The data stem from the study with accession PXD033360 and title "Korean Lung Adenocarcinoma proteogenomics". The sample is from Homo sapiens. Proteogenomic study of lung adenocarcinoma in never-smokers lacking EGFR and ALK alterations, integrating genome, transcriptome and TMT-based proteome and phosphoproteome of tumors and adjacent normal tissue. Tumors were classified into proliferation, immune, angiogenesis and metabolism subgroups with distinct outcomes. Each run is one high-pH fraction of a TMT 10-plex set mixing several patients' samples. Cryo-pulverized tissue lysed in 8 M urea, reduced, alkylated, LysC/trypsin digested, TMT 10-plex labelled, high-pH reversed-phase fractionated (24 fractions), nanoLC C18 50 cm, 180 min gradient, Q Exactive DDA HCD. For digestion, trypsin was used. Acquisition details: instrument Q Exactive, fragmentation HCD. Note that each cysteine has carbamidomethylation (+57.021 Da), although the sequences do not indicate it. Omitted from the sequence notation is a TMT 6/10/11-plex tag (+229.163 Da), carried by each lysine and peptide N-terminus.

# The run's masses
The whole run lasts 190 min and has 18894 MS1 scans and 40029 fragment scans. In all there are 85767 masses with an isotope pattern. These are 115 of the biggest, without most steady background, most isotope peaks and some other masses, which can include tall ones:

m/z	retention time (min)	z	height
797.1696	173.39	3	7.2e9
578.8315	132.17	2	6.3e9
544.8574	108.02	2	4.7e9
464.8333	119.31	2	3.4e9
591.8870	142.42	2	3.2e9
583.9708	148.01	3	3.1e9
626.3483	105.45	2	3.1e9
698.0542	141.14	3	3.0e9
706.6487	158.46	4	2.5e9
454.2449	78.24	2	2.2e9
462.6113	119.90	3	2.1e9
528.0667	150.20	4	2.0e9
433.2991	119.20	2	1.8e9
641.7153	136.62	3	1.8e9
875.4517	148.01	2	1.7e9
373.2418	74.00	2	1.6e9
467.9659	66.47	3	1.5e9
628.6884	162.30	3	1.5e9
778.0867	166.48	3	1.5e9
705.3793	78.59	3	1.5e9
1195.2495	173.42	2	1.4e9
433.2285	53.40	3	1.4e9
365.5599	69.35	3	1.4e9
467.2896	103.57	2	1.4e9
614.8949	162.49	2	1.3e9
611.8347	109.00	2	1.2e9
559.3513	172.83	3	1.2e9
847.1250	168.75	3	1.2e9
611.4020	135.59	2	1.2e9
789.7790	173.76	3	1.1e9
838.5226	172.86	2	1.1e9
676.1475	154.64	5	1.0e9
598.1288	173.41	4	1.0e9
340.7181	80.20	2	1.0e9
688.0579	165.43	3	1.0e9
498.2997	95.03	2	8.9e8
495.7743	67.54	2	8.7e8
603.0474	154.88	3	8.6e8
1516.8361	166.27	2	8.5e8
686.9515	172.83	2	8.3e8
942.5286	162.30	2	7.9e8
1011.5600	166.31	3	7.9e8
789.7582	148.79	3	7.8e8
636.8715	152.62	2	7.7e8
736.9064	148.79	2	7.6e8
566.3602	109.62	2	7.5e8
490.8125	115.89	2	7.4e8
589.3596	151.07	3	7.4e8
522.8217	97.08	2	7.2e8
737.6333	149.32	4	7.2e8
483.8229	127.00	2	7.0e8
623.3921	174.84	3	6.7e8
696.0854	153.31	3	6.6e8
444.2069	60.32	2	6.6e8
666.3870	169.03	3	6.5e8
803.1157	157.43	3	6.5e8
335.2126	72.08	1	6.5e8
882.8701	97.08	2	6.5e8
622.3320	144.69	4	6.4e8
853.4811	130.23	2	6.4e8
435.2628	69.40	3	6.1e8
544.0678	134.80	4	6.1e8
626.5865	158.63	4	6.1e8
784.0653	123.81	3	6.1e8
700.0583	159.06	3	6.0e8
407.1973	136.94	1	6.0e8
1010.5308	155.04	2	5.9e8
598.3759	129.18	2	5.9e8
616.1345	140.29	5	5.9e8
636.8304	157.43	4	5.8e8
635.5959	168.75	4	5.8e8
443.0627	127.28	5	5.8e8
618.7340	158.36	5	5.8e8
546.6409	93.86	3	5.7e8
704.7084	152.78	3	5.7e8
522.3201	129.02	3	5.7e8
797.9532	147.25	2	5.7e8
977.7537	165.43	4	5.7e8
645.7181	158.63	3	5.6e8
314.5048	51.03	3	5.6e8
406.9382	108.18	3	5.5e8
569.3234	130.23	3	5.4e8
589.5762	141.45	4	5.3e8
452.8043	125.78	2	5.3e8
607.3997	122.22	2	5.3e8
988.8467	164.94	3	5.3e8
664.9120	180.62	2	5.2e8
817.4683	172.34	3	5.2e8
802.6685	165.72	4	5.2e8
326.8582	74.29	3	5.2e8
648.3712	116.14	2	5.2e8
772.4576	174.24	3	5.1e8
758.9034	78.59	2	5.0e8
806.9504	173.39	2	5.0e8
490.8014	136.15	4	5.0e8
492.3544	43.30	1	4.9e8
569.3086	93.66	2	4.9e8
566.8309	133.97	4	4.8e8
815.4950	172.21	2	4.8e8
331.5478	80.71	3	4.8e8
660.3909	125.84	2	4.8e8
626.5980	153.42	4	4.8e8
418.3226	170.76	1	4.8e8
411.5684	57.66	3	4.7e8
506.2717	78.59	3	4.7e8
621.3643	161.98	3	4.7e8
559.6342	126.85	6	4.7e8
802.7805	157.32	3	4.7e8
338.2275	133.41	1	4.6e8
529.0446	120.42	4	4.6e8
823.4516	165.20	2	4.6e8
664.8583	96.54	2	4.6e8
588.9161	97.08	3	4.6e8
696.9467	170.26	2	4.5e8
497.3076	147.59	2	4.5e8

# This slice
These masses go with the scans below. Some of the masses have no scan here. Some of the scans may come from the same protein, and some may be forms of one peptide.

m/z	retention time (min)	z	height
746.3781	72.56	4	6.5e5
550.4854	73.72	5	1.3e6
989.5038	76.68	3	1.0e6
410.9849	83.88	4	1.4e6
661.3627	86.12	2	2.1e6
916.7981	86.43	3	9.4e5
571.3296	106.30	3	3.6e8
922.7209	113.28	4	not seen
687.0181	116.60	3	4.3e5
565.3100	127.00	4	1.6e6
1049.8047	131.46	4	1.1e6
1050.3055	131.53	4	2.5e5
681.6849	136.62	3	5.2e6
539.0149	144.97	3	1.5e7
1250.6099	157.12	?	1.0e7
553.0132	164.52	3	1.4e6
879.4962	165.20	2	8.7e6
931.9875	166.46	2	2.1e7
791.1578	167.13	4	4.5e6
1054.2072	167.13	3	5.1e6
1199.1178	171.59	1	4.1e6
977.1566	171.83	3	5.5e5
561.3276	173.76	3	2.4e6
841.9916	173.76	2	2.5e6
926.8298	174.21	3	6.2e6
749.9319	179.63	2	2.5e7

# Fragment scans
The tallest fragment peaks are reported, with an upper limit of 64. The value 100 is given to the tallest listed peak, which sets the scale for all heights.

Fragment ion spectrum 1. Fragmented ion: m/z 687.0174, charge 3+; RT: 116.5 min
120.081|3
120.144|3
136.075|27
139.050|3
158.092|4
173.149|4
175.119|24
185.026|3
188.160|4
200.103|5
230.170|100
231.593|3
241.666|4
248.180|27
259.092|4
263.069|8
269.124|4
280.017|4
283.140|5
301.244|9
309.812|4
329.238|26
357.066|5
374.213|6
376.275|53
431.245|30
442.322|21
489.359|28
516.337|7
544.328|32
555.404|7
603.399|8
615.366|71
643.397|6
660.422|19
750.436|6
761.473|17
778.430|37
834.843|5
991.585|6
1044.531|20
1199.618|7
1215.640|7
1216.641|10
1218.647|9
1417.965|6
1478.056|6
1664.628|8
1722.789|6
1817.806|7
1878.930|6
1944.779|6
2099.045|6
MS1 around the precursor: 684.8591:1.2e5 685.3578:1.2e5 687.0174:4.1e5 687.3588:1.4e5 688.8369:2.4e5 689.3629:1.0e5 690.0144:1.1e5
First choice: NSIAYM(+15.99)DEETGNLK
Confidence: very high
Protein: Collagen alpha-2(I) chain (COL1A2, P08123)
Labelled peaks: 136.08 (Imm-Y) | 230.17 (cleaved tag) | 259.09 (internal-EE) | 263.07 (internal-M(+15.99)D) | 376.28 (y1) | 431.25 (b2) | 489.36 (y2) | 516.34 (a3) | 544.33 (b3) | 603.40 (y3) | 615.37 (b4) | 643.40 (y4-17) | 660.42 (y4) | 750.44 (a5) | 761.47 (y5) | 778.43 (b5)

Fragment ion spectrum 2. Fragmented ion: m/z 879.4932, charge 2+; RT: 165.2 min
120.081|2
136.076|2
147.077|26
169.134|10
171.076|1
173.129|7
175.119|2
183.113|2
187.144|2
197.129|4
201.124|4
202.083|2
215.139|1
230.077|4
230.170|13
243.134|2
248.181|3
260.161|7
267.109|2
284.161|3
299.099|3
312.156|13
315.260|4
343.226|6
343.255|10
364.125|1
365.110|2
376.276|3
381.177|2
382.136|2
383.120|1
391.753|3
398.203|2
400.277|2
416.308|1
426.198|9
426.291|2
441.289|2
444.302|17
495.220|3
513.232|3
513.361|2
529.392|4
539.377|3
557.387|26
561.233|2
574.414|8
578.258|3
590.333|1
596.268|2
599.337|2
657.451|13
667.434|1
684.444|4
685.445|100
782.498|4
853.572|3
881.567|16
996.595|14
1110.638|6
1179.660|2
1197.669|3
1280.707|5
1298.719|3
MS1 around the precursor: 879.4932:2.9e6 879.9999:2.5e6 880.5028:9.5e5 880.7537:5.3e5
First choice: LTLQPVDNSTISLQ
Confidence: very high
Protein: Calponin-3 (CNN3, Q15417)
Labelled peaks: 147.08 (y1) | 169.13 (internal-PV-28) | 173.13 (internal-IS-28) | 183.11 (internal-IS-18) | 187.14 (internal-TL-28) | 197.13 (internal-PV) | 201.12 (internal-IS) | 202.08 (internal-NS) | 215.14 (internal-TL) | 230.08 (internal-DN) | 230.17 (cleaved tag) | 243.13 (y2-17) | 260.16 (y2) | 312.16 (internal-PVD) | 315.26 (a1) | 343.26 (b1) | 416.31 (a2) | 426.20 (internal-PVDN) | 426.29 (b2-18) | 444.30 (b2) | 513.23 (internal-PVDNS) | 529.39 (a3) | 539.38 (b3-18) | 557.39 (b3) | 657.45 (a4) | 667.43 (b4-18) | 685.45 (b4) | 782.50 (b5) | 853.57 (a6) | 881.57 (b6) | 996.60 (b7) | 1110.64 (b8) | 1179.66 (b9-18) | 1197.67 (b9) | 1280.71 (b10-18) | 1298.72 (b10)

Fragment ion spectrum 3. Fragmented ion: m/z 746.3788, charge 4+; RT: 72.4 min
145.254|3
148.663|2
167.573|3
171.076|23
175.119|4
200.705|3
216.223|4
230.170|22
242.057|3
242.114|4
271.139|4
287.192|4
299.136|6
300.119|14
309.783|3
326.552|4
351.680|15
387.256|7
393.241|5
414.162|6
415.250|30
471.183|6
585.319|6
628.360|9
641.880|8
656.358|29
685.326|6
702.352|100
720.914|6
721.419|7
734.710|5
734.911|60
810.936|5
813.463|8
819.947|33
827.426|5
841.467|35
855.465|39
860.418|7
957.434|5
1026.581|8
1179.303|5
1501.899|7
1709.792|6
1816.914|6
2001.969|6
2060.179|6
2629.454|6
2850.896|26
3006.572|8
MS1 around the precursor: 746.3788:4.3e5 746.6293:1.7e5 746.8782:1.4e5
First choice: GQP(+15.99)GAP(+15.99)GVKGEP(+15.99)GAP(+15.99)GENGTP(+15.99)GQTGAR
Confidence: low
Protein: Collagen alpha-2(I) chain (COL1A2, P08123), if the peptide is right
Labelled peaks: 171.08 (internal-P(+15.99)G) | 175.12 (y1) | 230.17 (cleaved tag) | 242.11 (internal-QP(+15.99)) | 287.19 (b1) | 299.14 (internal-QP(+15.99)G) | 300.12 (internal-GEP(+15.99)) | 351.68 (y7(2+)) | 387.26 (a2) | 414.16 (internal-P(+15.99)GEN) | 415.25 (b2) | 471.18 (internal-P(+15.99)GENG) | 585.32 (b4) | 628.36 (a5) | 641.88 (b9(2+)) | 656.36 (b5) | 685.33 (y7-17) | 702.35 (y7) | 734.91 (b11(2+)) | 810.94 (b13-18(2+)) | 813.46 (internal-P(+15.99)GVKGE) | 819.95 (b13(2+)) | 855.47 (b14(2+)) | 860.42 (y9) | 957.43 (y10-17)

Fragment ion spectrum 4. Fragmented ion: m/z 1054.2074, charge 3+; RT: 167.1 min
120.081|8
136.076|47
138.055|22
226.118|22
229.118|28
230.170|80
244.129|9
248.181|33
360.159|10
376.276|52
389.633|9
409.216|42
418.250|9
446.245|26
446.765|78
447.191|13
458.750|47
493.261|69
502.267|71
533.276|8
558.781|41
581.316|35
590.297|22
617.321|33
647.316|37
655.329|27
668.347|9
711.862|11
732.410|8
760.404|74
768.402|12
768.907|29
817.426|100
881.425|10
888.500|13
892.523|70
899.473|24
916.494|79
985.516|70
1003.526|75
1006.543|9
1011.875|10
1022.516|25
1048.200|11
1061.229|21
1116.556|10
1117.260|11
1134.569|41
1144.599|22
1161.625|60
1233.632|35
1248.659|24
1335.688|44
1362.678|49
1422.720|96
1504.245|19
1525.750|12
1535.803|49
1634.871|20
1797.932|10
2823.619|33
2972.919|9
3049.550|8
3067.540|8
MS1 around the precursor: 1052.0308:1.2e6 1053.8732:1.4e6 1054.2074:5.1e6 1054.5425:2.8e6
First choice: SESGGLGVSMVEYVLSSSPGDSCLRK at M+1
Confidence: very high
Protein: Pumilio homolog 1 (PUM1, Q14671)
Labelled peaks: 136.08 (Imm-Y) | 226.12 (internal-GVS-18) | 229.12 (internal-VE) | 230.17 (cleaved tag) | 244.13 (internal-GVS) | 360.16 (internal-MVE) | 376.28 (y1) | 418.25 (a2) | 446.25 (b2) | 446.77 (y5(2+)) | 447.19 (internal-SMVE) | 533.28 (b3) | 581.32 (y8(2+)) | 590.30 (b4) | 647.32 (b5) | 668.35 (y10(2+)) | 711.86 (y11(2+)) | 732.41 (a6) | 760.40 (b6) | 768.40 (y12(2+)) | 768.91 (y12(2+) 13C) | 817.43 (b7) | 888.50 (a8) | 892.52 (y5) | 899.47 (y14(2+)) | 916.49 (b8) | 985.52 (b9-18) | 1003.53 (b9) | 1048.20 (prec-17(3+)) | 1116.56 (b10-18) | 1134.57 (b10) | 1144.60 (y8-17) | 1161.63 (y8) | 1233.63 (b11) | 1248.66 (y9) | 1335.69 (y10) | 1362.68 (b12) | 1422.72 (y11) | 1525.75 (b13) | 1535.80 (y12) | 1634.87 (y13) | 1797.93 (y14)

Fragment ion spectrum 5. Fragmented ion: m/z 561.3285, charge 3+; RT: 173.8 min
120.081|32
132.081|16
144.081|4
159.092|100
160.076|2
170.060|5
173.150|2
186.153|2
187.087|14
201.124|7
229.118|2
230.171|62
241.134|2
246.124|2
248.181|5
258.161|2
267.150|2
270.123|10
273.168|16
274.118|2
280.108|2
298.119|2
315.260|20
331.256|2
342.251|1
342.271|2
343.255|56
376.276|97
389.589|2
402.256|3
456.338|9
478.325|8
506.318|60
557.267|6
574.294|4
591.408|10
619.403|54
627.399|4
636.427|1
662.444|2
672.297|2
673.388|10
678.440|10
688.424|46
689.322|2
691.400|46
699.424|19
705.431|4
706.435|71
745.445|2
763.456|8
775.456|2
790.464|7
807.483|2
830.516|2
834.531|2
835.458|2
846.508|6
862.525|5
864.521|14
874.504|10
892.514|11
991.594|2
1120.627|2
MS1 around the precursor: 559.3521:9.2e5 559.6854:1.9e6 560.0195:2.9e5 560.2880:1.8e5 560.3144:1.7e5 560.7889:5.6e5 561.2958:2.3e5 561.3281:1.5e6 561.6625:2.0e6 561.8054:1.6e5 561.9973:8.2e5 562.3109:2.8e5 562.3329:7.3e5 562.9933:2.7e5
First choice: LYLSWVEWK
Confidence: very high
Protein: Perilipin-2 (PLIN2, Q99541)
Labelled peaks: 159.09 (Imm-W) | 201.12 (internal-LS) | 229.12 (internal-VE) | 230.17 (cleaved tag) | 246.12 (internal-SW-28) | 273.17 (y2-17(2+)) | 274.12 (internal-SW) | 315.26 (a1) | 343.26 (b1) | 376.28 (y1) | 478.33 (a2) | 506.32 (b2) | 591.41 (a3) | 619.40 (b3) | 673.39 (y3-18) | 678.44 (a4) | 688.42 (b4-18) | 691.40 (y3) | 706.44 (b4) | 790.46 (y4) | 864.52 (a5) | 874.50 (b5-18) | 892.51 (b5) | 1120.63 (b7)

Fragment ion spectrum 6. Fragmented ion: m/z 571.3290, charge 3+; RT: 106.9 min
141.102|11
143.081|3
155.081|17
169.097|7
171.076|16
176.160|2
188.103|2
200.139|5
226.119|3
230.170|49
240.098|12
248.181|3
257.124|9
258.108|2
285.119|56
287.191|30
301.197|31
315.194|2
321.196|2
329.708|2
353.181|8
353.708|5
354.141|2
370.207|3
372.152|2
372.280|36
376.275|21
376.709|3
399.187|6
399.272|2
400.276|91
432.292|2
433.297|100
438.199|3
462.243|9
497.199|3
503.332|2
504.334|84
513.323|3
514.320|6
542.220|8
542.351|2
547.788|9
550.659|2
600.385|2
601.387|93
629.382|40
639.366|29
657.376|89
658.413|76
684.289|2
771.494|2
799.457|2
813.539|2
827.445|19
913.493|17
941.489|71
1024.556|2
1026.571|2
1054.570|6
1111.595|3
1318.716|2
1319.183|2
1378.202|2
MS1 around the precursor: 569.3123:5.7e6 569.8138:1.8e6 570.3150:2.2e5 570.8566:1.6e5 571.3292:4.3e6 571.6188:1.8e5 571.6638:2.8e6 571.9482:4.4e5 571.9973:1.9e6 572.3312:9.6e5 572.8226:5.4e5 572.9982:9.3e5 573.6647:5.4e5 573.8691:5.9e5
First choice: GLP(+15.99)GSP(+15.99)GNIGPAGK
Confidence: moderate
Protein: Collagen alpha-2(I) chain (COL1A2, P08123), if the peptide is right
Labelled peaks: 141.10 (internal-PA-28) | 143.08 (internal-P(+15.99)G-28) | 155.08 (internal-GP) | 169.10 (internal-PA) | 171.08 (internal-P(+15.99)G) | 226.12 (internal-GPA) | 230.17 (cleaved tag) | 240.10 (internal-P(+15.99)GS-18) | 258.11 (internal-P(+15.99)GS) | 285.12 (internal-P(+15.99)GN) | 287.19 (b1) | 301.20 (y4(2+)) | 321.20 (y5-17(2+)) | 329.71 (y5(2+)) | 372.15 (internal-SP(+15.99)GN) | 372.28 (a2) | 376.28 (y1) | 400.28 (b2) | 433.30 (y2) | 504.33 (y3) | 513.32 (b3) | 542.22 (internal-P(+15.99)GSP(+15.99)GN) | 601.39 (y4) | 629.38 (a5) | 639.37 (b5-18) | 657.38 (b5) | 658.41 (y5) | 771.49 (y6) | 827.45 (b7) | 913.49 (a8) | 941.49 (b8) | 1026.57 (a9) | 1054.57 (b9) | 1111.60 (b10)

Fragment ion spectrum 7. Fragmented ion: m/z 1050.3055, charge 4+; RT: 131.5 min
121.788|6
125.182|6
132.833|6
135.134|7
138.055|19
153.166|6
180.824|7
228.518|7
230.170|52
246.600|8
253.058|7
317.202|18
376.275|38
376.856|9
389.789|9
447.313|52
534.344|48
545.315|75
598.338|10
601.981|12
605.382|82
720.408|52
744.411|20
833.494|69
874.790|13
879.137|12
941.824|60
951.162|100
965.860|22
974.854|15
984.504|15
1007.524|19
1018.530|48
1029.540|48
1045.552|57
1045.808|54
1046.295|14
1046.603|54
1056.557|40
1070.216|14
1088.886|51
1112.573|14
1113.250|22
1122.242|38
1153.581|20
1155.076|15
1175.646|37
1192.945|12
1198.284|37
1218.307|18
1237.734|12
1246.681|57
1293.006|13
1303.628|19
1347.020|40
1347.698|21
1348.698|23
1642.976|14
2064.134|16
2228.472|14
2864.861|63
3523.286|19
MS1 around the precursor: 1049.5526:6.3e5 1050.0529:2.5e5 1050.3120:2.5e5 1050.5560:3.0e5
First choice: SLDGAAAVDSADRSPRPTSAPAITQGQVAEGGVLDASAK at M+3
Confidence: moderate
Protein: Protein 4.1 (EPB41, P11171), if the peptide is right
Labelled peaks: 230.17 (cleaved tag) | 317.20 (b1) | 376.28 (y1) | 447.31 (y2) | 534.34 (y3) | 545.32 (b3) | 605.38 (y4) | 720.41 (y5) | 744.41 (b6) | 833.49 (y6) | 1007.52 (b29(3+)) | 1029.54 (b9) | 1046.60 (y9) | 1153.58 (b22-17(2+)) | 1175.65 (y10) | 1246.68 (y11)

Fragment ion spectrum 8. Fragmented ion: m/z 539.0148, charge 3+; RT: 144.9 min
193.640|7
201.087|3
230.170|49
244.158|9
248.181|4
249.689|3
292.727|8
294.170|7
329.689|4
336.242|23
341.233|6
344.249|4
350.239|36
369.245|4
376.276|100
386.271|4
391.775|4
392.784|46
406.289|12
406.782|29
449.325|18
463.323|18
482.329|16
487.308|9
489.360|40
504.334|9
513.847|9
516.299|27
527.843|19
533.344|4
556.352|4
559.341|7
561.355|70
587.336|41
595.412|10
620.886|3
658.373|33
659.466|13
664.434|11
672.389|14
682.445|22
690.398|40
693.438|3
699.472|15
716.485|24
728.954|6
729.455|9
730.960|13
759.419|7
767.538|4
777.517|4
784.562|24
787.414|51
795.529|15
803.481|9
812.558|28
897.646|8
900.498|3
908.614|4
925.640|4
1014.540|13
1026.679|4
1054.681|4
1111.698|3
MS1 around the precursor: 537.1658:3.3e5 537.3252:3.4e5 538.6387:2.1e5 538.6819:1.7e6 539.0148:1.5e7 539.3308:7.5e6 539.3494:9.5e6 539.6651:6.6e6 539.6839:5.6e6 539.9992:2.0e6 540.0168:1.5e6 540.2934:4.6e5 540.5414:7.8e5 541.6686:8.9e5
First choice: RILSLLEGQK
Confidence: very high
Protein: Aldehyde dehydrogenase family 3 member A2 (ALDH3A2, P51648)
Labelled peaks: 193.64 (b1(2+)) | 230.17 (cleaved tag) | 244.16 (y2-17(2+)) | 341.23 (b4-18(2+)) | 350.24 (b4(2+)) | 376.28 (y1) | 386.27 (b1) | 406.78 (b5(2+)) | 463.32 (b6(2+)) | 482.33 (b2-17) | 487.31 (y2-17) | 504.33 (y2) | 527.84 (b7(2+)) | 533.34 (prec-17(3+)) | 556.35 (b8(2+)) | 561.36 (y3) | 595.41 (b3-17) | 672.39 (y4-18) | 682.45 (b4-17) | 690.40 (y4) | 699.47 (b4) | 784.56 (a5) | 795.53 (b5-17) | 803.48 (y5) | 812.56 (b5) | 897.65 (a6) | 908.61 (b6-17) | 925.64 (b6) | 1054.68 (b7) | 1111.70 (b8)
Apparently also in the isolation window: TGQAAELGGLLK, 3+, precursor 539.33. Ions: 489.36 (y2) | 516.30 (b3) | 587.34 (b4) | 658.37 (b5) | 659.47 (y4) | 716.49 (y5) | 787.41 (b6) | 900.50 (b7) | 1014.54 (b9)

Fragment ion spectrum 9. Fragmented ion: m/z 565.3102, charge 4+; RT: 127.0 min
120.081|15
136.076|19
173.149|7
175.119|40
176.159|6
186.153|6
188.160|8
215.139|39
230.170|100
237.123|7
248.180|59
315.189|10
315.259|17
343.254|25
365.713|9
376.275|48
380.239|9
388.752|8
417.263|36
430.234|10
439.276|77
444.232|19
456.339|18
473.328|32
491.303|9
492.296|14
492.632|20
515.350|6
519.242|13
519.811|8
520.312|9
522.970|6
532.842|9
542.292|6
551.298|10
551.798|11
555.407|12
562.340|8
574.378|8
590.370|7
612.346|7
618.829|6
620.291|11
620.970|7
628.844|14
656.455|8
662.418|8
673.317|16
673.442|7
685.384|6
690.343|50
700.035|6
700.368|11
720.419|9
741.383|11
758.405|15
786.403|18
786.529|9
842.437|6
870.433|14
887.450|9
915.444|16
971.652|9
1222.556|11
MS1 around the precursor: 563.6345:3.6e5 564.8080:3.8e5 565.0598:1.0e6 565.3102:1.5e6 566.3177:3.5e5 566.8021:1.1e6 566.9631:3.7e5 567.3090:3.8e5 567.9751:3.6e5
First choice: WGREEITYDTPFKR at M+2
Confidence: very high
Protein: Galectin-8 (LGALS8, O00214)
Labelled peaks: 120.08 (Imm-F) | 136.08 (Imm-Y) | 175.12 (y1) | 230.17 (cleaved tag) | 315.19 (b3(2+)) | 380.24 (y4-17(2+)) | 388.75 (y4(2+)) | 439.28 (y5(2+)) | 444.23 (b5(2+)) | 515.35 (y2-17) | 542.29 (b7-18(2+)) | 551.30 (b7(2+)) | 551.80 (b7(2+) 13C) | 612.35 (b3-17) | 628.84 (y8(2+)) | 662.42 (y3-17) | 685.38 (y9(2+)) | 690.34 (b9(2+)) | 741.38 (b4-17) | 870.43 (b5-17) | 887.45 (b5)

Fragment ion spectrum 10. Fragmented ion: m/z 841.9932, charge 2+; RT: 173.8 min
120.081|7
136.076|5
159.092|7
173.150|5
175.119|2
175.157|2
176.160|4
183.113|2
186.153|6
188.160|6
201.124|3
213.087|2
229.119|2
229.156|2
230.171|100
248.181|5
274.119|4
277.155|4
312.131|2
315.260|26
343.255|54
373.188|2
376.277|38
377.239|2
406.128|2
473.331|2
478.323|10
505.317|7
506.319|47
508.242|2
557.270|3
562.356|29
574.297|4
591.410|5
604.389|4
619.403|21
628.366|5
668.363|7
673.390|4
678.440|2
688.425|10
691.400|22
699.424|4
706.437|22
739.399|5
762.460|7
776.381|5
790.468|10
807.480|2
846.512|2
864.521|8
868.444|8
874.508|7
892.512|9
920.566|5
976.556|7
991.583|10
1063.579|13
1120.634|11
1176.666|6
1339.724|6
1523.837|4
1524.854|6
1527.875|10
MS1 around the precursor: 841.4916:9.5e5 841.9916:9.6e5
First choice: LYLSWVEWK at M+1
Confidence: very high
Protein: Perilipin-2 (PLIN2, Q99541)
Labelled peaks: 136.08 (Imm-Y) | 159.09 (Imm-W) | 183.11 (internal-LS-18) | 201.12 (internal-LS) | 229.12 (internal-VE) | 230.17 (cleaved tag) | 274.12 (internal-SW) | 277.16 (internal-YL) | 315.26 (a1) | 343.26 (b1) | 373.19 (internal-SWV) | 376.28 (y1) | 478.32 (a2) | 506.32 (b2) | 562.36 (y2) | 591.41 (a3) | 619.40 (b3) | 673.39 (y3-18) | 678.44 (a4) | 688.43 (b4-18) | 691.40 (y3) | 706.44 (b4) | 790.47 (y4) | 864.52 (a5) | 874.51 (b5-18) | 892.51 (b5) | 976.56 (y5) | 991.58 (b6) | 1063.58 (y6) | 1120.63 (b7) | 1176.67 (y7) | 1339.72 (y8)

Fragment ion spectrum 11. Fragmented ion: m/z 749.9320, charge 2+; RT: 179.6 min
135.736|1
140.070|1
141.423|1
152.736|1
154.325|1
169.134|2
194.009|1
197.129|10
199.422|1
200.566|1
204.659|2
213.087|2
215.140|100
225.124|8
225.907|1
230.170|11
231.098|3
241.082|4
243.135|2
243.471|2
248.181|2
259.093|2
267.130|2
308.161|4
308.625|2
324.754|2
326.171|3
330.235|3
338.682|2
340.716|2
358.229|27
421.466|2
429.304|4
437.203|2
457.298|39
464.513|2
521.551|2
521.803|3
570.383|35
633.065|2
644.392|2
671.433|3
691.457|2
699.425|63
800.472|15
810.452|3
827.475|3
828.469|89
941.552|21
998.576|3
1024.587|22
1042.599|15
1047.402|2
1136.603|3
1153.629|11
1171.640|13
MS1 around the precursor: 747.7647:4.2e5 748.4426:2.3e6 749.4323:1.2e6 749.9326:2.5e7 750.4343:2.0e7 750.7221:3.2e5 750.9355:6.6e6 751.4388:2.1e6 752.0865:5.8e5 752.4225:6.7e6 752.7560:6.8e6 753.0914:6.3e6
First choice: QVLEELTELPV
Confidence: very high
Protein: Glutamine--fructose-6-phosphate aminotransferase [isomerizing] 1 (GFPT1, Q06210) (or a close relative)
Labelled peaks: 197.13 (y2-18) | 213.09 (internal-TE-18) | 215.14 (y2) | 225.12 (internal-LE-18) | 230.17 (cleaved tag) | 231.10 (internal-TE) | 241.08 (internal-EE-18) | 243.14 (internal-LE) | 259.09 (internal-EE) | 330.24 (a1) | 358.23 (b1) | 429.30 (a2) | 457.30 (b2) | 570.38 (b3) | 671.43 (a4) | 699.43 (b4) | 800.47 (a5) | 810.45 (b5-18) | 828.47 (b5) | 941.55 (b6) | 1024.59 (b7-18) | 1042.60 (b7) | 1153.63 (b8-18) | 1171.64 (b8)

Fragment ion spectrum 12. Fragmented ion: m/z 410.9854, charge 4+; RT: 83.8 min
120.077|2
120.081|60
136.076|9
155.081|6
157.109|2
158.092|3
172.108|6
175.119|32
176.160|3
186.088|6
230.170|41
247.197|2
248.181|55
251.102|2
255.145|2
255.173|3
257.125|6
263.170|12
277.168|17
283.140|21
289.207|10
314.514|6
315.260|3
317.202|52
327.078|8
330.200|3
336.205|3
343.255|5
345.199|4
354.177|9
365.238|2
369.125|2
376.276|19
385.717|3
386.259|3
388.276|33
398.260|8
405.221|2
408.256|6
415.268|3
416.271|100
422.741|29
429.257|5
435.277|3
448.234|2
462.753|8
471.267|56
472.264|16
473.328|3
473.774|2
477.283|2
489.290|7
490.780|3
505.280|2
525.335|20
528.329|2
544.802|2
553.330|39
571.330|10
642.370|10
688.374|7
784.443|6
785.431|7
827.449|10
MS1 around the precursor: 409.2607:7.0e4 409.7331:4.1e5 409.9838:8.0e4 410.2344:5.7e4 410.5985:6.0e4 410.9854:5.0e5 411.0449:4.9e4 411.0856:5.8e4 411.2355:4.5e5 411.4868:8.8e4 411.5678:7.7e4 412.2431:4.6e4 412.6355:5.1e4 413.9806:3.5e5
First choice: SVHFPGQAVGTRR
Confidence: very high
Protein: Glutamine--fructose-6-phosphate aminotransferase [isomerizing] 1 (GFPT1, Q06210)
Labelled peaks: 120.08 (Imm-F) | 155.08 (internal-PG) | 157.11 (y1-18) | 158.09 (y1-17) | 175.12 (y1) | 186.09 (internal-GQ) | 230.17 (cleaved tag) | 257.13 (internal-GQA) | 277.17 (b3(2+)) | 283.14 (internal-PGQ) | 289.21 (a1) | 314.51 (y9(3+)) | 317.20 (b1) | 330.20 (y6(2+)) | 354.18 (internal-PGQA) | 385.72 (y7-17(2+)) | 388.28 (a2) | 398.26 (b2-18) | 416.27 (b2) | 422.74 (y8(2+)) | 462.75 (y9-17(2+)) | 471.27 (y9(2+)) | 472.26 (y4-17) | 489.29 (y4) | 525.34 (a3) | 544.80 (y10(2+)) | 553.33 (b3) | 571.33 (y5-17) | 642.37 (y6-17) | 827.45 (y8-17)

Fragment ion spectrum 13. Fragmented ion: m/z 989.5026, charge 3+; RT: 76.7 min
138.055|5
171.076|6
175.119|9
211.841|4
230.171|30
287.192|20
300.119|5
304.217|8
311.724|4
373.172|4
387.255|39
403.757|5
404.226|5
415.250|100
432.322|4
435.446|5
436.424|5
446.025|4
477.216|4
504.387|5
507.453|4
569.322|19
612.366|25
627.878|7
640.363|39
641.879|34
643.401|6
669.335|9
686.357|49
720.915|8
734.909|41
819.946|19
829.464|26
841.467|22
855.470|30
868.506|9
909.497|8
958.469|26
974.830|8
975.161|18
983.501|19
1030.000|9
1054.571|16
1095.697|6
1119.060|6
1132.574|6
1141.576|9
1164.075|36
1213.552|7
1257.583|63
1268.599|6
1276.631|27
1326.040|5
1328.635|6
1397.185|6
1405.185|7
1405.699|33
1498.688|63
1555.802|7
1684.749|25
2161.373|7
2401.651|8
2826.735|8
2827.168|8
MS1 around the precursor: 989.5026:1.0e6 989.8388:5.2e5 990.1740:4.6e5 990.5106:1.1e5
First choice: no peptide assigned

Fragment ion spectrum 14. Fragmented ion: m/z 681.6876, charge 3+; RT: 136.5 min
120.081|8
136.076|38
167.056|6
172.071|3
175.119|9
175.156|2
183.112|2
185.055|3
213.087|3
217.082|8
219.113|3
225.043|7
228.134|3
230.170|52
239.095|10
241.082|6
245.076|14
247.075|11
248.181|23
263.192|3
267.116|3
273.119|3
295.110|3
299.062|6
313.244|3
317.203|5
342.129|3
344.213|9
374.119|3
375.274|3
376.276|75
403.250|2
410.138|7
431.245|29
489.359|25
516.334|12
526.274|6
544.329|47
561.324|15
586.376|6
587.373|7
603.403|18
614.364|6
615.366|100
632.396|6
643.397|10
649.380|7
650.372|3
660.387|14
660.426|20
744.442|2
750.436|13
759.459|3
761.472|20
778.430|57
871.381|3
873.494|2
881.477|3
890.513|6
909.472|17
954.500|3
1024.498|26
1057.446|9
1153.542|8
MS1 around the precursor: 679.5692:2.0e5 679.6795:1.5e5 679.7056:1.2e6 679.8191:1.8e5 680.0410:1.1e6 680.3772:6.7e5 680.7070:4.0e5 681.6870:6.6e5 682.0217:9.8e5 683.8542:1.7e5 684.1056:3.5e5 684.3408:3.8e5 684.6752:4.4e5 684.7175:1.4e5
Relative to scan 1, the neutral mass is about 15.99 Da lighter. Shared peaks include that scan's b3, b4, b5, y1, y2, y3, y4 and y5.
First choice: NSIAYMDEETGNLK
Confidence: very high
Protein: Collagen alpha-2(I) chain (COL1A2, P08123)
Labelled peaks: 136.08 (Imm-Y) | 172.07 (internal-GN) | 217.08 (internal-DE-28) | 228.13 (internal-NL) | 230.17 (cleaved tag) | 245.08 (internal-DE) | 247.08 (internal-MD) | 267.12 (internal-YM-28) | 273.12 (internal-TGN) | 295.11 (internal-YM) | 344.21 (b1) | 374.12 (internal-DEE) | 376.28 (y1) | 403.25 (a2) | 410.14 (internal-YMD) | 431.25 (b2) | 489.36 (y2) | 516.33 (a3) | 544.33 (b3) | 586.38 (y3-17) | 587.37 (a4) | 603.40 (y3) | 615.37 (b4) | 643.40 (y4-17) | 660.43 (y4) | 744.44 (y5-17) | 750.44 (a5) | 761.47 (y5) | 778.43 (b5) | 873.49 (y6-17) | 881.48 (a6) | 890.51 (y6) | 909.47 (b6) | 1024.50 (b7) | 1153.54 (b8)

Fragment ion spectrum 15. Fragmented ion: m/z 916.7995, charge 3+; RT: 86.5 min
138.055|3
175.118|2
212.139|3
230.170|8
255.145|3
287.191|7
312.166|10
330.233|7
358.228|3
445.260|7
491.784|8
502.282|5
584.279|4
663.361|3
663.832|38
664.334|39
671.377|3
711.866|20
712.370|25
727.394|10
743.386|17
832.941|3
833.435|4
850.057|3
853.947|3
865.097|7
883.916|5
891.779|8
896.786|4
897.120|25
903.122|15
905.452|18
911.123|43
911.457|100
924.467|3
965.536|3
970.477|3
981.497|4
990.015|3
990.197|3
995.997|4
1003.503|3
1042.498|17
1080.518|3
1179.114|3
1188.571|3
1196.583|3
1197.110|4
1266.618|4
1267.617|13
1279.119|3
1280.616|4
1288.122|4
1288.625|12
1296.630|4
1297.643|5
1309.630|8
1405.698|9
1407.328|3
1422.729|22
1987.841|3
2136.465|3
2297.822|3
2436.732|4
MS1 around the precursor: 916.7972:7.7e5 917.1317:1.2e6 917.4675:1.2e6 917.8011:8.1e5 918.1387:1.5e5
First choice: GASGPAGVRGPNGDAGRP(+15.99)GEP(+15.99)GLMGPR
Confidence: very low
Close rivals: GASGPAGVRGPNGDAGRP(+15.99)GEPGLM(+15.99)GPR - very low
Same sequence; the site is what is uncertain.
Protein: Collagen alpha-2(I) chain (COL1A2, P08123), if the peptide is right
Labelled peaks under the best match: 175.12 (y1) | 230.17 (cleaved tag) | 255.15 (y2-17) | 287.19 (b1) | 312.17 (y3-17) | 330.23 (a2) | 358.23 (b2) | 445.26 (b3) | 491.78 (b9(2+)) | 502.28 (b4) | 663.83 (y13(2+)) | 664.33 (y13(2+) 13C) | 711.87 (b14(2+)) | 712.37 (b14(2+) 13C) | 727.39 (b7) | 743.39 (y7) | 853.95 (b17(2+)) | 883.92 (y18(2+)) | 911.12 (prec-17(3+)) | 911.46 (prec-17(3+) 13C) | 965.54 (b9-17) | 1003.50 (b20(2+)) | 1042.50 (y10) | 1279.12 (b26-17(2+)) | 1309.63 (y13-17) | 1405.70 (b14-17) | 1422.73 (b14)

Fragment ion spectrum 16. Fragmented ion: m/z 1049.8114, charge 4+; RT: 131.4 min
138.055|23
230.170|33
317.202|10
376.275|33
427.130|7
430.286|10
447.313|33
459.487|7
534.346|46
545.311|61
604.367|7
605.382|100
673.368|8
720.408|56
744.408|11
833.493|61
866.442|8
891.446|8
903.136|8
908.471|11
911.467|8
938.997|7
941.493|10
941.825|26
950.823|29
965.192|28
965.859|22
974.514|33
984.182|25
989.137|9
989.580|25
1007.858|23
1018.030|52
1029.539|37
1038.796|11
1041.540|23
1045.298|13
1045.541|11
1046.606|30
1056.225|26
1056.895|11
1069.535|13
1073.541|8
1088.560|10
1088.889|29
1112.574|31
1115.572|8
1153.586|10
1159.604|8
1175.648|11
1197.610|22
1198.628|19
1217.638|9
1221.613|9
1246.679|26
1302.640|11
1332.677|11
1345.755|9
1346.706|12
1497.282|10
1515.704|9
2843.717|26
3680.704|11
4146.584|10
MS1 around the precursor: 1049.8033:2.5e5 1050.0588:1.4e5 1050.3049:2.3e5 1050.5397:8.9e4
First choice: SLDGAAAVDSADRSPRPTSAPAITQGQVAEGGVLDASAK at M+1
Confidence: high
Protein: Protein 4.1 (EPB41, P11171)
Labelled peaks: 230.17 (cleaved tag) | 317.20 (b1) | 376.28 (y1) | 430.29 (b2) | 447.31 (y2) | 534.35 (y3) | 545.31 (b3) | 605.38 (y4) | 673.37 (b5) | 720.41 (y5) | 744.41 (b6) | 833.49 (y6) | 891.45 (b16-17(2+)) | 950.82 (b27(3+)) | 965.19 (y27(3+)) | 989.58 (y8) | 1029.54 (b9) | 1045.30 (prec-17(4+)) | 1045.54 (prec-17(4+) 13C) | 1046.61 (y9) | 1056.23 (y30(3+)) | 1069.54 (b31(3+)) | 1088.56 (b32(3+)) | 1088.89 (b32(3+) 13C) | 1153.59 (b22-17(2+)) | 1175.65 (y10) | 1197.61 (b35(3+)) | 1198.63 (y35(3+)) | 1217.64 (y36(3+)) | 1246.68 (y11) | 1302.64 (b12) | 1345.76 (y12)

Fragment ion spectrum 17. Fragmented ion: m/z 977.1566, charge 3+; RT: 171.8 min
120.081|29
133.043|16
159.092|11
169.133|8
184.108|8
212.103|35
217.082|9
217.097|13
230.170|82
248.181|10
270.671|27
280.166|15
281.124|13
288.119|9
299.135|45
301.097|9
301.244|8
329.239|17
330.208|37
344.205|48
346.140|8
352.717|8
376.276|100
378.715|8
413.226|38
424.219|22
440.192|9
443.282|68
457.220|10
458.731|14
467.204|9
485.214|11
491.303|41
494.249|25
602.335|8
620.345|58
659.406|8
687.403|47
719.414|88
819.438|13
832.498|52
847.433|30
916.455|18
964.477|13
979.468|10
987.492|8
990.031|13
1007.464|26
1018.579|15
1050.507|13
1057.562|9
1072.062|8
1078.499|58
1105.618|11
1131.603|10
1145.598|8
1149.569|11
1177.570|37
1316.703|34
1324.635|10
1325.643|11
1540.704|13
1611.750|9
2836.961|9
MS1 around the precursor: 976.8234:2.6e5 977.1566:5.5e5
First choice: VNPFCCAVFSEAPNSWIVEDK at M+2
Confidence: very high
Protein: Schlafen family member 11 (SLFN11, Q7Z7L1)
Labelled peaks: 120.08 (Imm-F) | 133.04 (Imm-C(cam)) | 159.09 (Imm-W) | 184.11 (internal-NP-28) | 212.10 (internal-NP) | 217.08 (internal-SE) | 230.17 (cleaved tag) | 281.12 (internal-PNS-18) | 288.12 (internal-SEA) | 299.14 (internal-PNS) | 301.24 (a1) | 329.24 (b1) | 376.28 (y1) | 443.28 (b2) | 485.21 (internal-PNSW) | 491.30 (y2) | 602.34 (y3-18) | 620.35 (y3) | 659.41 (a4) | 687.40 (b4) | 719.41 (y4) | 819.44 (a5) | 832.50 (y5) | 847.43 (b5) | 979.47 (a6) | 1007.46 (b6) | 1018.58 (y6) | 1050.51 (a7) | 1078.50 (b7) | 1105.62 (y7) | 1149.57 (a8) | 1177.57 (b8) | 1316.70 (y9) | 1324.64 (b9) | 1325.64 (b9 13C) | 1540.70 (b11) | 1611.75 (b12)

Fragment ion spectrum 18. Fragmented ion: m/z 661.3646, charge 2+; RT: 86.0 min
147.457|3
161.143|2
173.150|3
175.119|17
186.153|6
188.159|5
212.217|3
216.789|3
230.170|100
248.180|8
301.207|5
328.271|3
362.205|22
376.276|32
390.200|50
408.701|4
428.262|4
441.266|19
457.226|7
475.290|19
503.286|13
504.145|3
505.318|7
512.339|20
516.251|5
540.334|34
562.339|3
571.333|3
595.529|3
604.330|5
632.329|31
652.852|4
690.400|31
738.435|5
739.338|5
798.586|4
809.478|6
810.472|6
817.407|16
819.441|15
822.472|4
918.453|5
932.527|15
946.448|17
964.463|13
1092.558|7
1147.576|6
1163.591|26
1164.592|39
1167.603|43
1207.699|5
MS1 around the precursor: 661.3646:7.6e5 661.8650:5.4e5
First choice: CIEGQEK
Confidence: very high
Protein: Coagulation factor XIII B chain (F13B, P05160)
Labelled peaks: 230.17 (cleaved tag) | 362.21 (a1) | 376.28 (y1) | 390.20 (b1) | 475.29 (a2) | 503.29 (b2) | 505.32 (y2) | 604.33 (a3) | 632.33 (b3) | 652.85 (prec-17(2+)) | 690.40 (y4) | 817.41 (b5) | 819.44 (y5) | 918.45 (a6) | 932.53 (y6) | 946.45 (b6)

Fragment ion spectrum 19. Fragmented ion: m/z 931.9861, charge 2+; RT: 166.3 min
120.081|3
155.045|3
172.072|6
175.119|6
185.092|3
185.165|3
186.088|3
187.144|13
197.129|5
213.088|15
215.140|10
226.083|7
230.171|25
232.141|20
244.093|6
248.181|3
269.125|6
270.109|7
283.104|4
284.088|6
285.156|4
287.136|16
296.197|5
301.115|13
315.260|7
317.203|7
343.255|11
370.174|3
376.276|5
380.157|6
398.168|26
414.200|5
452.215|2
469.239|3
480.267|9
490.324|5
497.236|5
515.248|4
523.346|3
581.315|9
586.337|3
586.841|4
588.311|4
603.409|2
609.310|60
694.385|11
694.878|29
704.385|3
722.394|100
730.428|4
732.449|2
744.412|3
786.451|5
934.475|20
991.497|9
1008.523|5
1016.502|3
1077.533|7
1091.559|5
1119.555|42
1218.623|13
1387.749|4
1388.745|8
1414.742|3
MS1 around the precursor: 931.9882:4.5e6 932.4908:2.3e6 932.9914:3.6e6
First choice: IFLEDDDVAAVVDGR
Confidence: moderate
Protein: Glutamine--fructose-6-phosphate aminotransferase [isomerizing] 1 (GFPT1, Q06210), if the peptide is right
Labelled peaks: 120.08 (Imm-F) | 175.12 (y1) | 230.17 (cleaved tag) | 232.14 (y2) | 315.26 (a1) | 343.26 (b1) | 490.32 (b2) | 603.41 (b3) | 732.45 (b4) | 786.45 (y8) | 1016.50 (y10) | 1077.53 (b7)

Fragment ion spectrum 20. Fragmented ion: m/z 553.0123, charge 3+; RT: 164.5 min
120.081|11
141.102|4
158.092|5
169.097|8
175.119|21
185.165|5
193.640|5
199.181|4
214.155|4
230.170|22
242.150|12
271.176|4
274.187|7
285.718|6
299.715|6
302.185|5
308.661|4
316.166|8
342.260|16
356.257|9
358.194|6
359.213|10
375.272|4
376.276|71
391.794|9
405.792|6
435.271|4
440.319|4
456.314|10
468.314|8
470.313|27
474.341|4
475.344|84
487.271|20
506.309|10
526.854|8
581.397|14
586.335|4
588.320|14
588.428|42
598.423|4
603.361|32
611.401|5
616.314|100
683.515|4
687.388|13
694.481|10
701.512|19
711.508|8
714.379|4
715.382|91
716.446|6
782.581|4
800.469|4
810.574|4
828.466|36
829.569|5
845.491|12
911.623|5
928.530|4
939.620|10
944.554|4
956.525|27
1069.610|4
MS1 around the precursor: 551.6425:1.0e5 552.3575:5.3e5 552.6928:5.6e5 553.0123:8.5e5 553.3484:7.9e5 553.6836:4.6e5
First choice: EQEVLQLLVK
Confidence: very high
Protein: Ankyrin repeat domain-containing protein 50 (ANKRD50, Q9ULJ7)
Labelled peaks: 214.16 (internal-LQ-28) | 230.17 (cleaved tag) | 242.15 (internal-LQ) | 359.21 (b1) | 376.28 (y1) | 475.34 (y2) | 487.27 (b2) | 588.32 (a3) | 588.43 (y3) | 616.31 (b3) | 687.39 (a4) | 701.51 (y4) | 715.38 (b4) | 800.47 (a5) | 828.47 (b5) | 829.57 (y5) | 928.53 (a6) | 956.53 (b6) | 1069.61 (b7)
Apparently also in the isolation window: RVLLVELPAFLR, 3+, precursor 552.36. Ions: 175.12 (y1) | 435.27 (y3) | 506.31 (y4) | 598.42 (b3) | 603.36 (y5) | 711.51 (b4) | 716.45 (y6) | 810.57 (b5) | 845.49 (y7) | 939.62 (b6) | 944.55 (y8)

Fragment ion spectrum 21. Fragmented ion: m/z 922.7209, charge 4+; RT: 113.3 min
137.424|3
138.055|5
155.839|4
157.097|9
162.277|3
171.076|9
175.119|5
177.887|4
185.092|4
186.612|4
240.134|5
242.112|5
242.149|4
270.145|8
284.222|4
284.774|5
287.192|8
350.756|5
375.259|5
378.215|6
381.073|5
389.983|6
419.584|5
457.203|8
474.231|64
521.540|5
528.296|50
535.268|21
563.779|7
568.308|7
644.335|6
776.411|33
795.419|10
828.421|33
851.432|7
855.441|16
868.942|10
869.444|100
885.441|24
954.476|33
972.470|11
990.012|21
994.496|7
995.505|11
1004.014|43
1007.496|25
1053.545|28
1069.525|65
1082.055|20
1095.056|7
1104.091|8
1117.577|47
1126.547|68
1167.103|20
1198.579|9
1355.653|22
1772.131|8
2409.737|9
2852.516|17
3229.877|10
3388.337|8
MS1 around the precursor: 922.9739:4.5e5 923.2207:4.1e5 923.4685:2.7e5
First choice: GPSGPP(+15.99)GP(+15.99)DGNKGEP(+15.99)GVVGAVGTAGPSGPSGLP(+15.99)GER
Confidence: moderate
Protein: Collagen alpha-2(I) chain (COL1A2, P08123), if the peptide is right
Labelled peaks: 157.10 (internal-GV) | 171.08 (internal-P(+15.99)G) | 175.12 (y1) | 185.09 (internal-PS) | 242.11 (internal-PSG) | 270.15 (internal-P(+15.99)GV) | 287.19 (b1) | 457.20 (y4-17) | 474.23 (y4) | 528.30 (b4) | 535.27 (y11(2+)) | 563.78 (y12(2+)) | 644.34 (y6) | 776.41 (b12(2+)) | 795.42 (b7) | 828.42 (y8) | 869.44 (b14(2+)) | 885.44 (y9) | 954.48 (b16(2+)) | 972.47 (y10) | 995.51 (b17-17(2+)) | 1004.01 (b17(2+)) | 1053.55 (b18(2+)) | 1069.53 (y11) | 1082.06 (b19(2+)) | 1117.58 (b20(2+)) | 1126.55 (y12) | 1167.10 (b21(2+)) | 1355.65 (y15)

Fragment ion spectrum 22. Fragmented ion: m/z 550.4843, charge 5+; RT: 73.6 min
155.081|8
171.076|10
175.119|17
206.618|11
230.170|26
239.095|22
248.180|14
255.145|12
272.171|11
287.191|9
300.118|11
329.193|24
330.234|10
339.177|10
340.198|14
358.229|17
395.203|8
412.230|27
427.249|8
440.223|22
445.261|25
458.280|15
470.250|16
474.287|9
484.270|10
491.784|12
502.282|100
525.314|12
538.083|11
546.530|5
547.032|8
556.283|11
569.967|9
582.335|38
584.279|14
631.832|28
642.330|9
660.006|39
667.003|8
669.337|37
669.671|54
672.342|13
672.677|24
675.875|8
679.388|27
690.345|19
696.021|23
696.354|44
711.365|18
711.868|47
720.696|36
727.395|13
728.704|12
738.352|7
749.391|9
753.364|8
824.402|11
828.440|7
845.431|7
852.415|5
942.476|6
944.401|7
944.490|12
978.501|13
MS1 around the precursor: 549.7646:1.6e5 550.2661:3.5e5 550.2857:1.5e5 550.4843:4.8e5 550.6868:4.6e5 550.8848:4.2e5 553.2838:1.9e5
First choice: GASGPAGVRGPNGDAGRP(+15.99)GEP(+15.99)GLMGPR
Confidence: very low
Protein: Collagen alpha-2(I) chain (COL1A2, P08123), if the peptide is right
Labelled peaks: 175.12 (y1) | 230.17 (cleaved tag) | 255.15 (y2-17) | 272.17 (y2) | 287.19 (b1) | 300.12 (internal-P(+15.99)GE) | 329.19 (y3) | 330.23 (a2) | 358.23 (b2) | 427.25 (b3-18) | 445.26 (b3) | 474.29 (a4) | 484.27 (b4-18) | 491.78 (b9(2+)) | 502.28 (b4) | 669.34 (b20(3+)) | 669.67 (b20(3+) 13C) | 711.87 (b14(2+)) | 727.40 (b7) | 845.43 (b17-17(2+))

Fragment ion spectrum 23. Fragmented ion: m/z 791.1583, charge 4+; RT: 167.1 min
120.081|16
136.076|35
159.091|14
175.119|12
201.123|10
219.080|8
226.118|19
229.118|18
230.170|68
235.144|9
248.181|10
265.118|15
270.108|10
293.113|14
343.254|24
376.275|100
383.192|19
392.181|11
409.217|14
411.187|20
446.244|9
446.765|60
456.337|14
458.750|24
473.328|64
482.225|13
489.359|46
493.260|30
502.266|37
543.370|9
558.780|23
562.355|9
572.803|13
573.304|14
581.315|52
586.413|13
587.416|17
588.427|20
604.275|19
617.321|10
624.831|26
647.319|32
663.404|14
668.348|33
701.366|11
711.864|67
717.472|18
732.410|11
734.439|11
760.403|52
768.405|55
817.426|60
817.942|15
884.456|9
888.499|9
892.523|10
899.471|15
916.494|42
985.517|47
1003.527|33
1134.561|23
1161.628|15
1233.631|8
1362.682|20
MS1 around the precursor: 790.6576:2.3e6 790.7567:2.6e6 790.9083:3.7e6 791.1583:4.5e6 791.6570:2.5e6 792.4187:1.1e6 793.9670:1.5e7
First choice: SESGGLGVSMVEYVLSSSPGDSCLRK at M+2
Confidence: very high
Protein: Pumilio homolog 1 (PUM1, Q14671)
Labelled peaks: 136.08 (Imm-Y) | 201.12 (internal-LS) | 219.08 (internal-SM) | 229.12 (internal-VE) | 230.17 (cleaved tag) | 265.12 (internal-EY-28) | 270.11 (internal-PGD) | 293.11 (internal-EY) | 376.28 (y1) | 392.18 (internal-VEY) | 446.24 (b2) | 446.77 (y5(2+)) | 572.80 (y8-17(2+)) | 573.30 (y8-17(2+) 13C) | 581.32 (y8(2+)) | 624.83 (y9(2+)) | 647.32 (b5) | 668.35 (y10(2+)) | 711.86 (y11(2+)) | 732.41 (a6) | 760.40 (b6) | 768.41 (y12(2+)) | 817.43 (b7) | 817.94 (y13(2+)) | 888.50 (a8) | 892.52 (y5) | 899.47 (y14(2+)) | 916.49 (b8) | 985.52 (b9-18) | 1003.53 (b9) | 1134.56 (b10) | 1161.63 (y8) | 1233.63 (b11) | 1362.68 (b12)

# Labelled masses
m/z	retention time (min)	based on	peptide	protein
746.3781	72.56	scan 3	GQP(+15.99)GAP(+15.99)GVKGEP(+15.99)GAP(+15.99)GENGTP(+15.99)GQTGAR (only a guess)	COL1A2, if the peptide is right
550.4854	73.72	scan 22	GASGPAGVRGPNGDAGRP(+15.99)GEP(+15.99)GLMGPR (only a guess)	COL1A2, if the peptide is right
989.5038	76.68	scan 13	not assigned	-
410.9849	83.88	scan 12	SVHFPGQAVGTRR	GFPT1
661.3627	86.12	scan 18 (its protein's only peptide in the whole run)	CIEGQEK	F13B (rests on one peptide)
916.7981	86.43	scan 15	GASGPAGVRGPNGDAGRP(+15.99)GEP(+15.99)GLMGPR (only a guess)	COL1A2, if the peptide is right
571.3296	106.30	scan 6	GLP(+15.99)GSP(+15.99)GNIGPAGK (uncertain)	COL1A2, if the peptide is right
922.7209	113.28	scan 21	GPSGPP(+15.99)GP(+15.99)DGNKGEP(+15.99)GVVGAVGTAGPSGPSGLP(+15.99)GER (uncertain)	COL1A2, if the peptide is right
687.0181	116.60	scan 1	NSIAYM(+15.99)DEETGNLK	COL1A2
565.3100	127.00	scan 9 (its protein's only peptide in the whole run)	WGREEITYDTPFKR at M+2	LGALS8 (rests on one peptide)
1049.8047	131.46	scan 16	SLDGAAAVDSADRSPRPTSAPAITQGQVAEGGVLDASAK at M+1	EPB41
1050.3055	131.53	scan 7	SLDGAAAVDSADRSPRPTSAPAITQGQVAEGGVLDASAK at M+3 (uncertain)	EPB41, if the peptide is right
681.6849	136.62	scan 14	NSIAYMDEETGNLK	COL1A2
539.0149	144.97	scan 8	RILSLLEGQK	ALDH3A2
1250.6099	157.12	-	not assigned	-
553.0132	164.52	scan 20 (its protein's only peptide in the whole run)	EQEVLQLLVK	ANKRD50 (rests on one peptide)
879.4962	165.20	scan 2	LTLQPVDNSTISLQ	CNN3
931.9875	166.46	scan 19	IFLEDDDVAAVVDGR (uncertain)	GFPT1, if the peptide is right
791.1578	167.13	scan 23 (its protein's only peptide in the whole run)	SESGGLGVSMVEYVLSSSPGDSCLRK at M+2	PUM1 (rests on one peptide)
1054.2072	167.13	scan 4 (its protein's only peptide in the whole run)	SESGGLGVSMVEYVLSSSPGDSCLRK at M+1	PUM1 (rests on one peptide)
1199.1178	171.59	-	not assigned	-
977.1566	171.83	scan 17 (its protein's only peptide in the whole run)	VNPFCCAVFSEAPNSWIVEDK at M+2	SLFN11 (rests on one peptide)
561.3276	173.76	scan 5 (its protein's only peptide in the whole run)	LYLSWVEWK	PLIN2 (rests on one peptide)
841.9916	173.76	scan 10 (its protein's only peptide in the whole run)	LYLSWVEWK at M+1	PLIN2 (rests on one peptide)
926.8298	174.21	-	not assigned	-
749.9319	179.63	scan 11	QVLEELTELPV	GFPT1 (or a close relative)

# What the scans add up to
- Scans 11 and 12: 2 peptides of Glutamine--fructose-6-phosphate aminotransferase [isomerizing] 1 (GFPT1, Q06210). These scans cover residues 191-203 and 404-414 of its 699 residues. 1 of the peptides could also come from a close relative. Scan 19 may belong here too.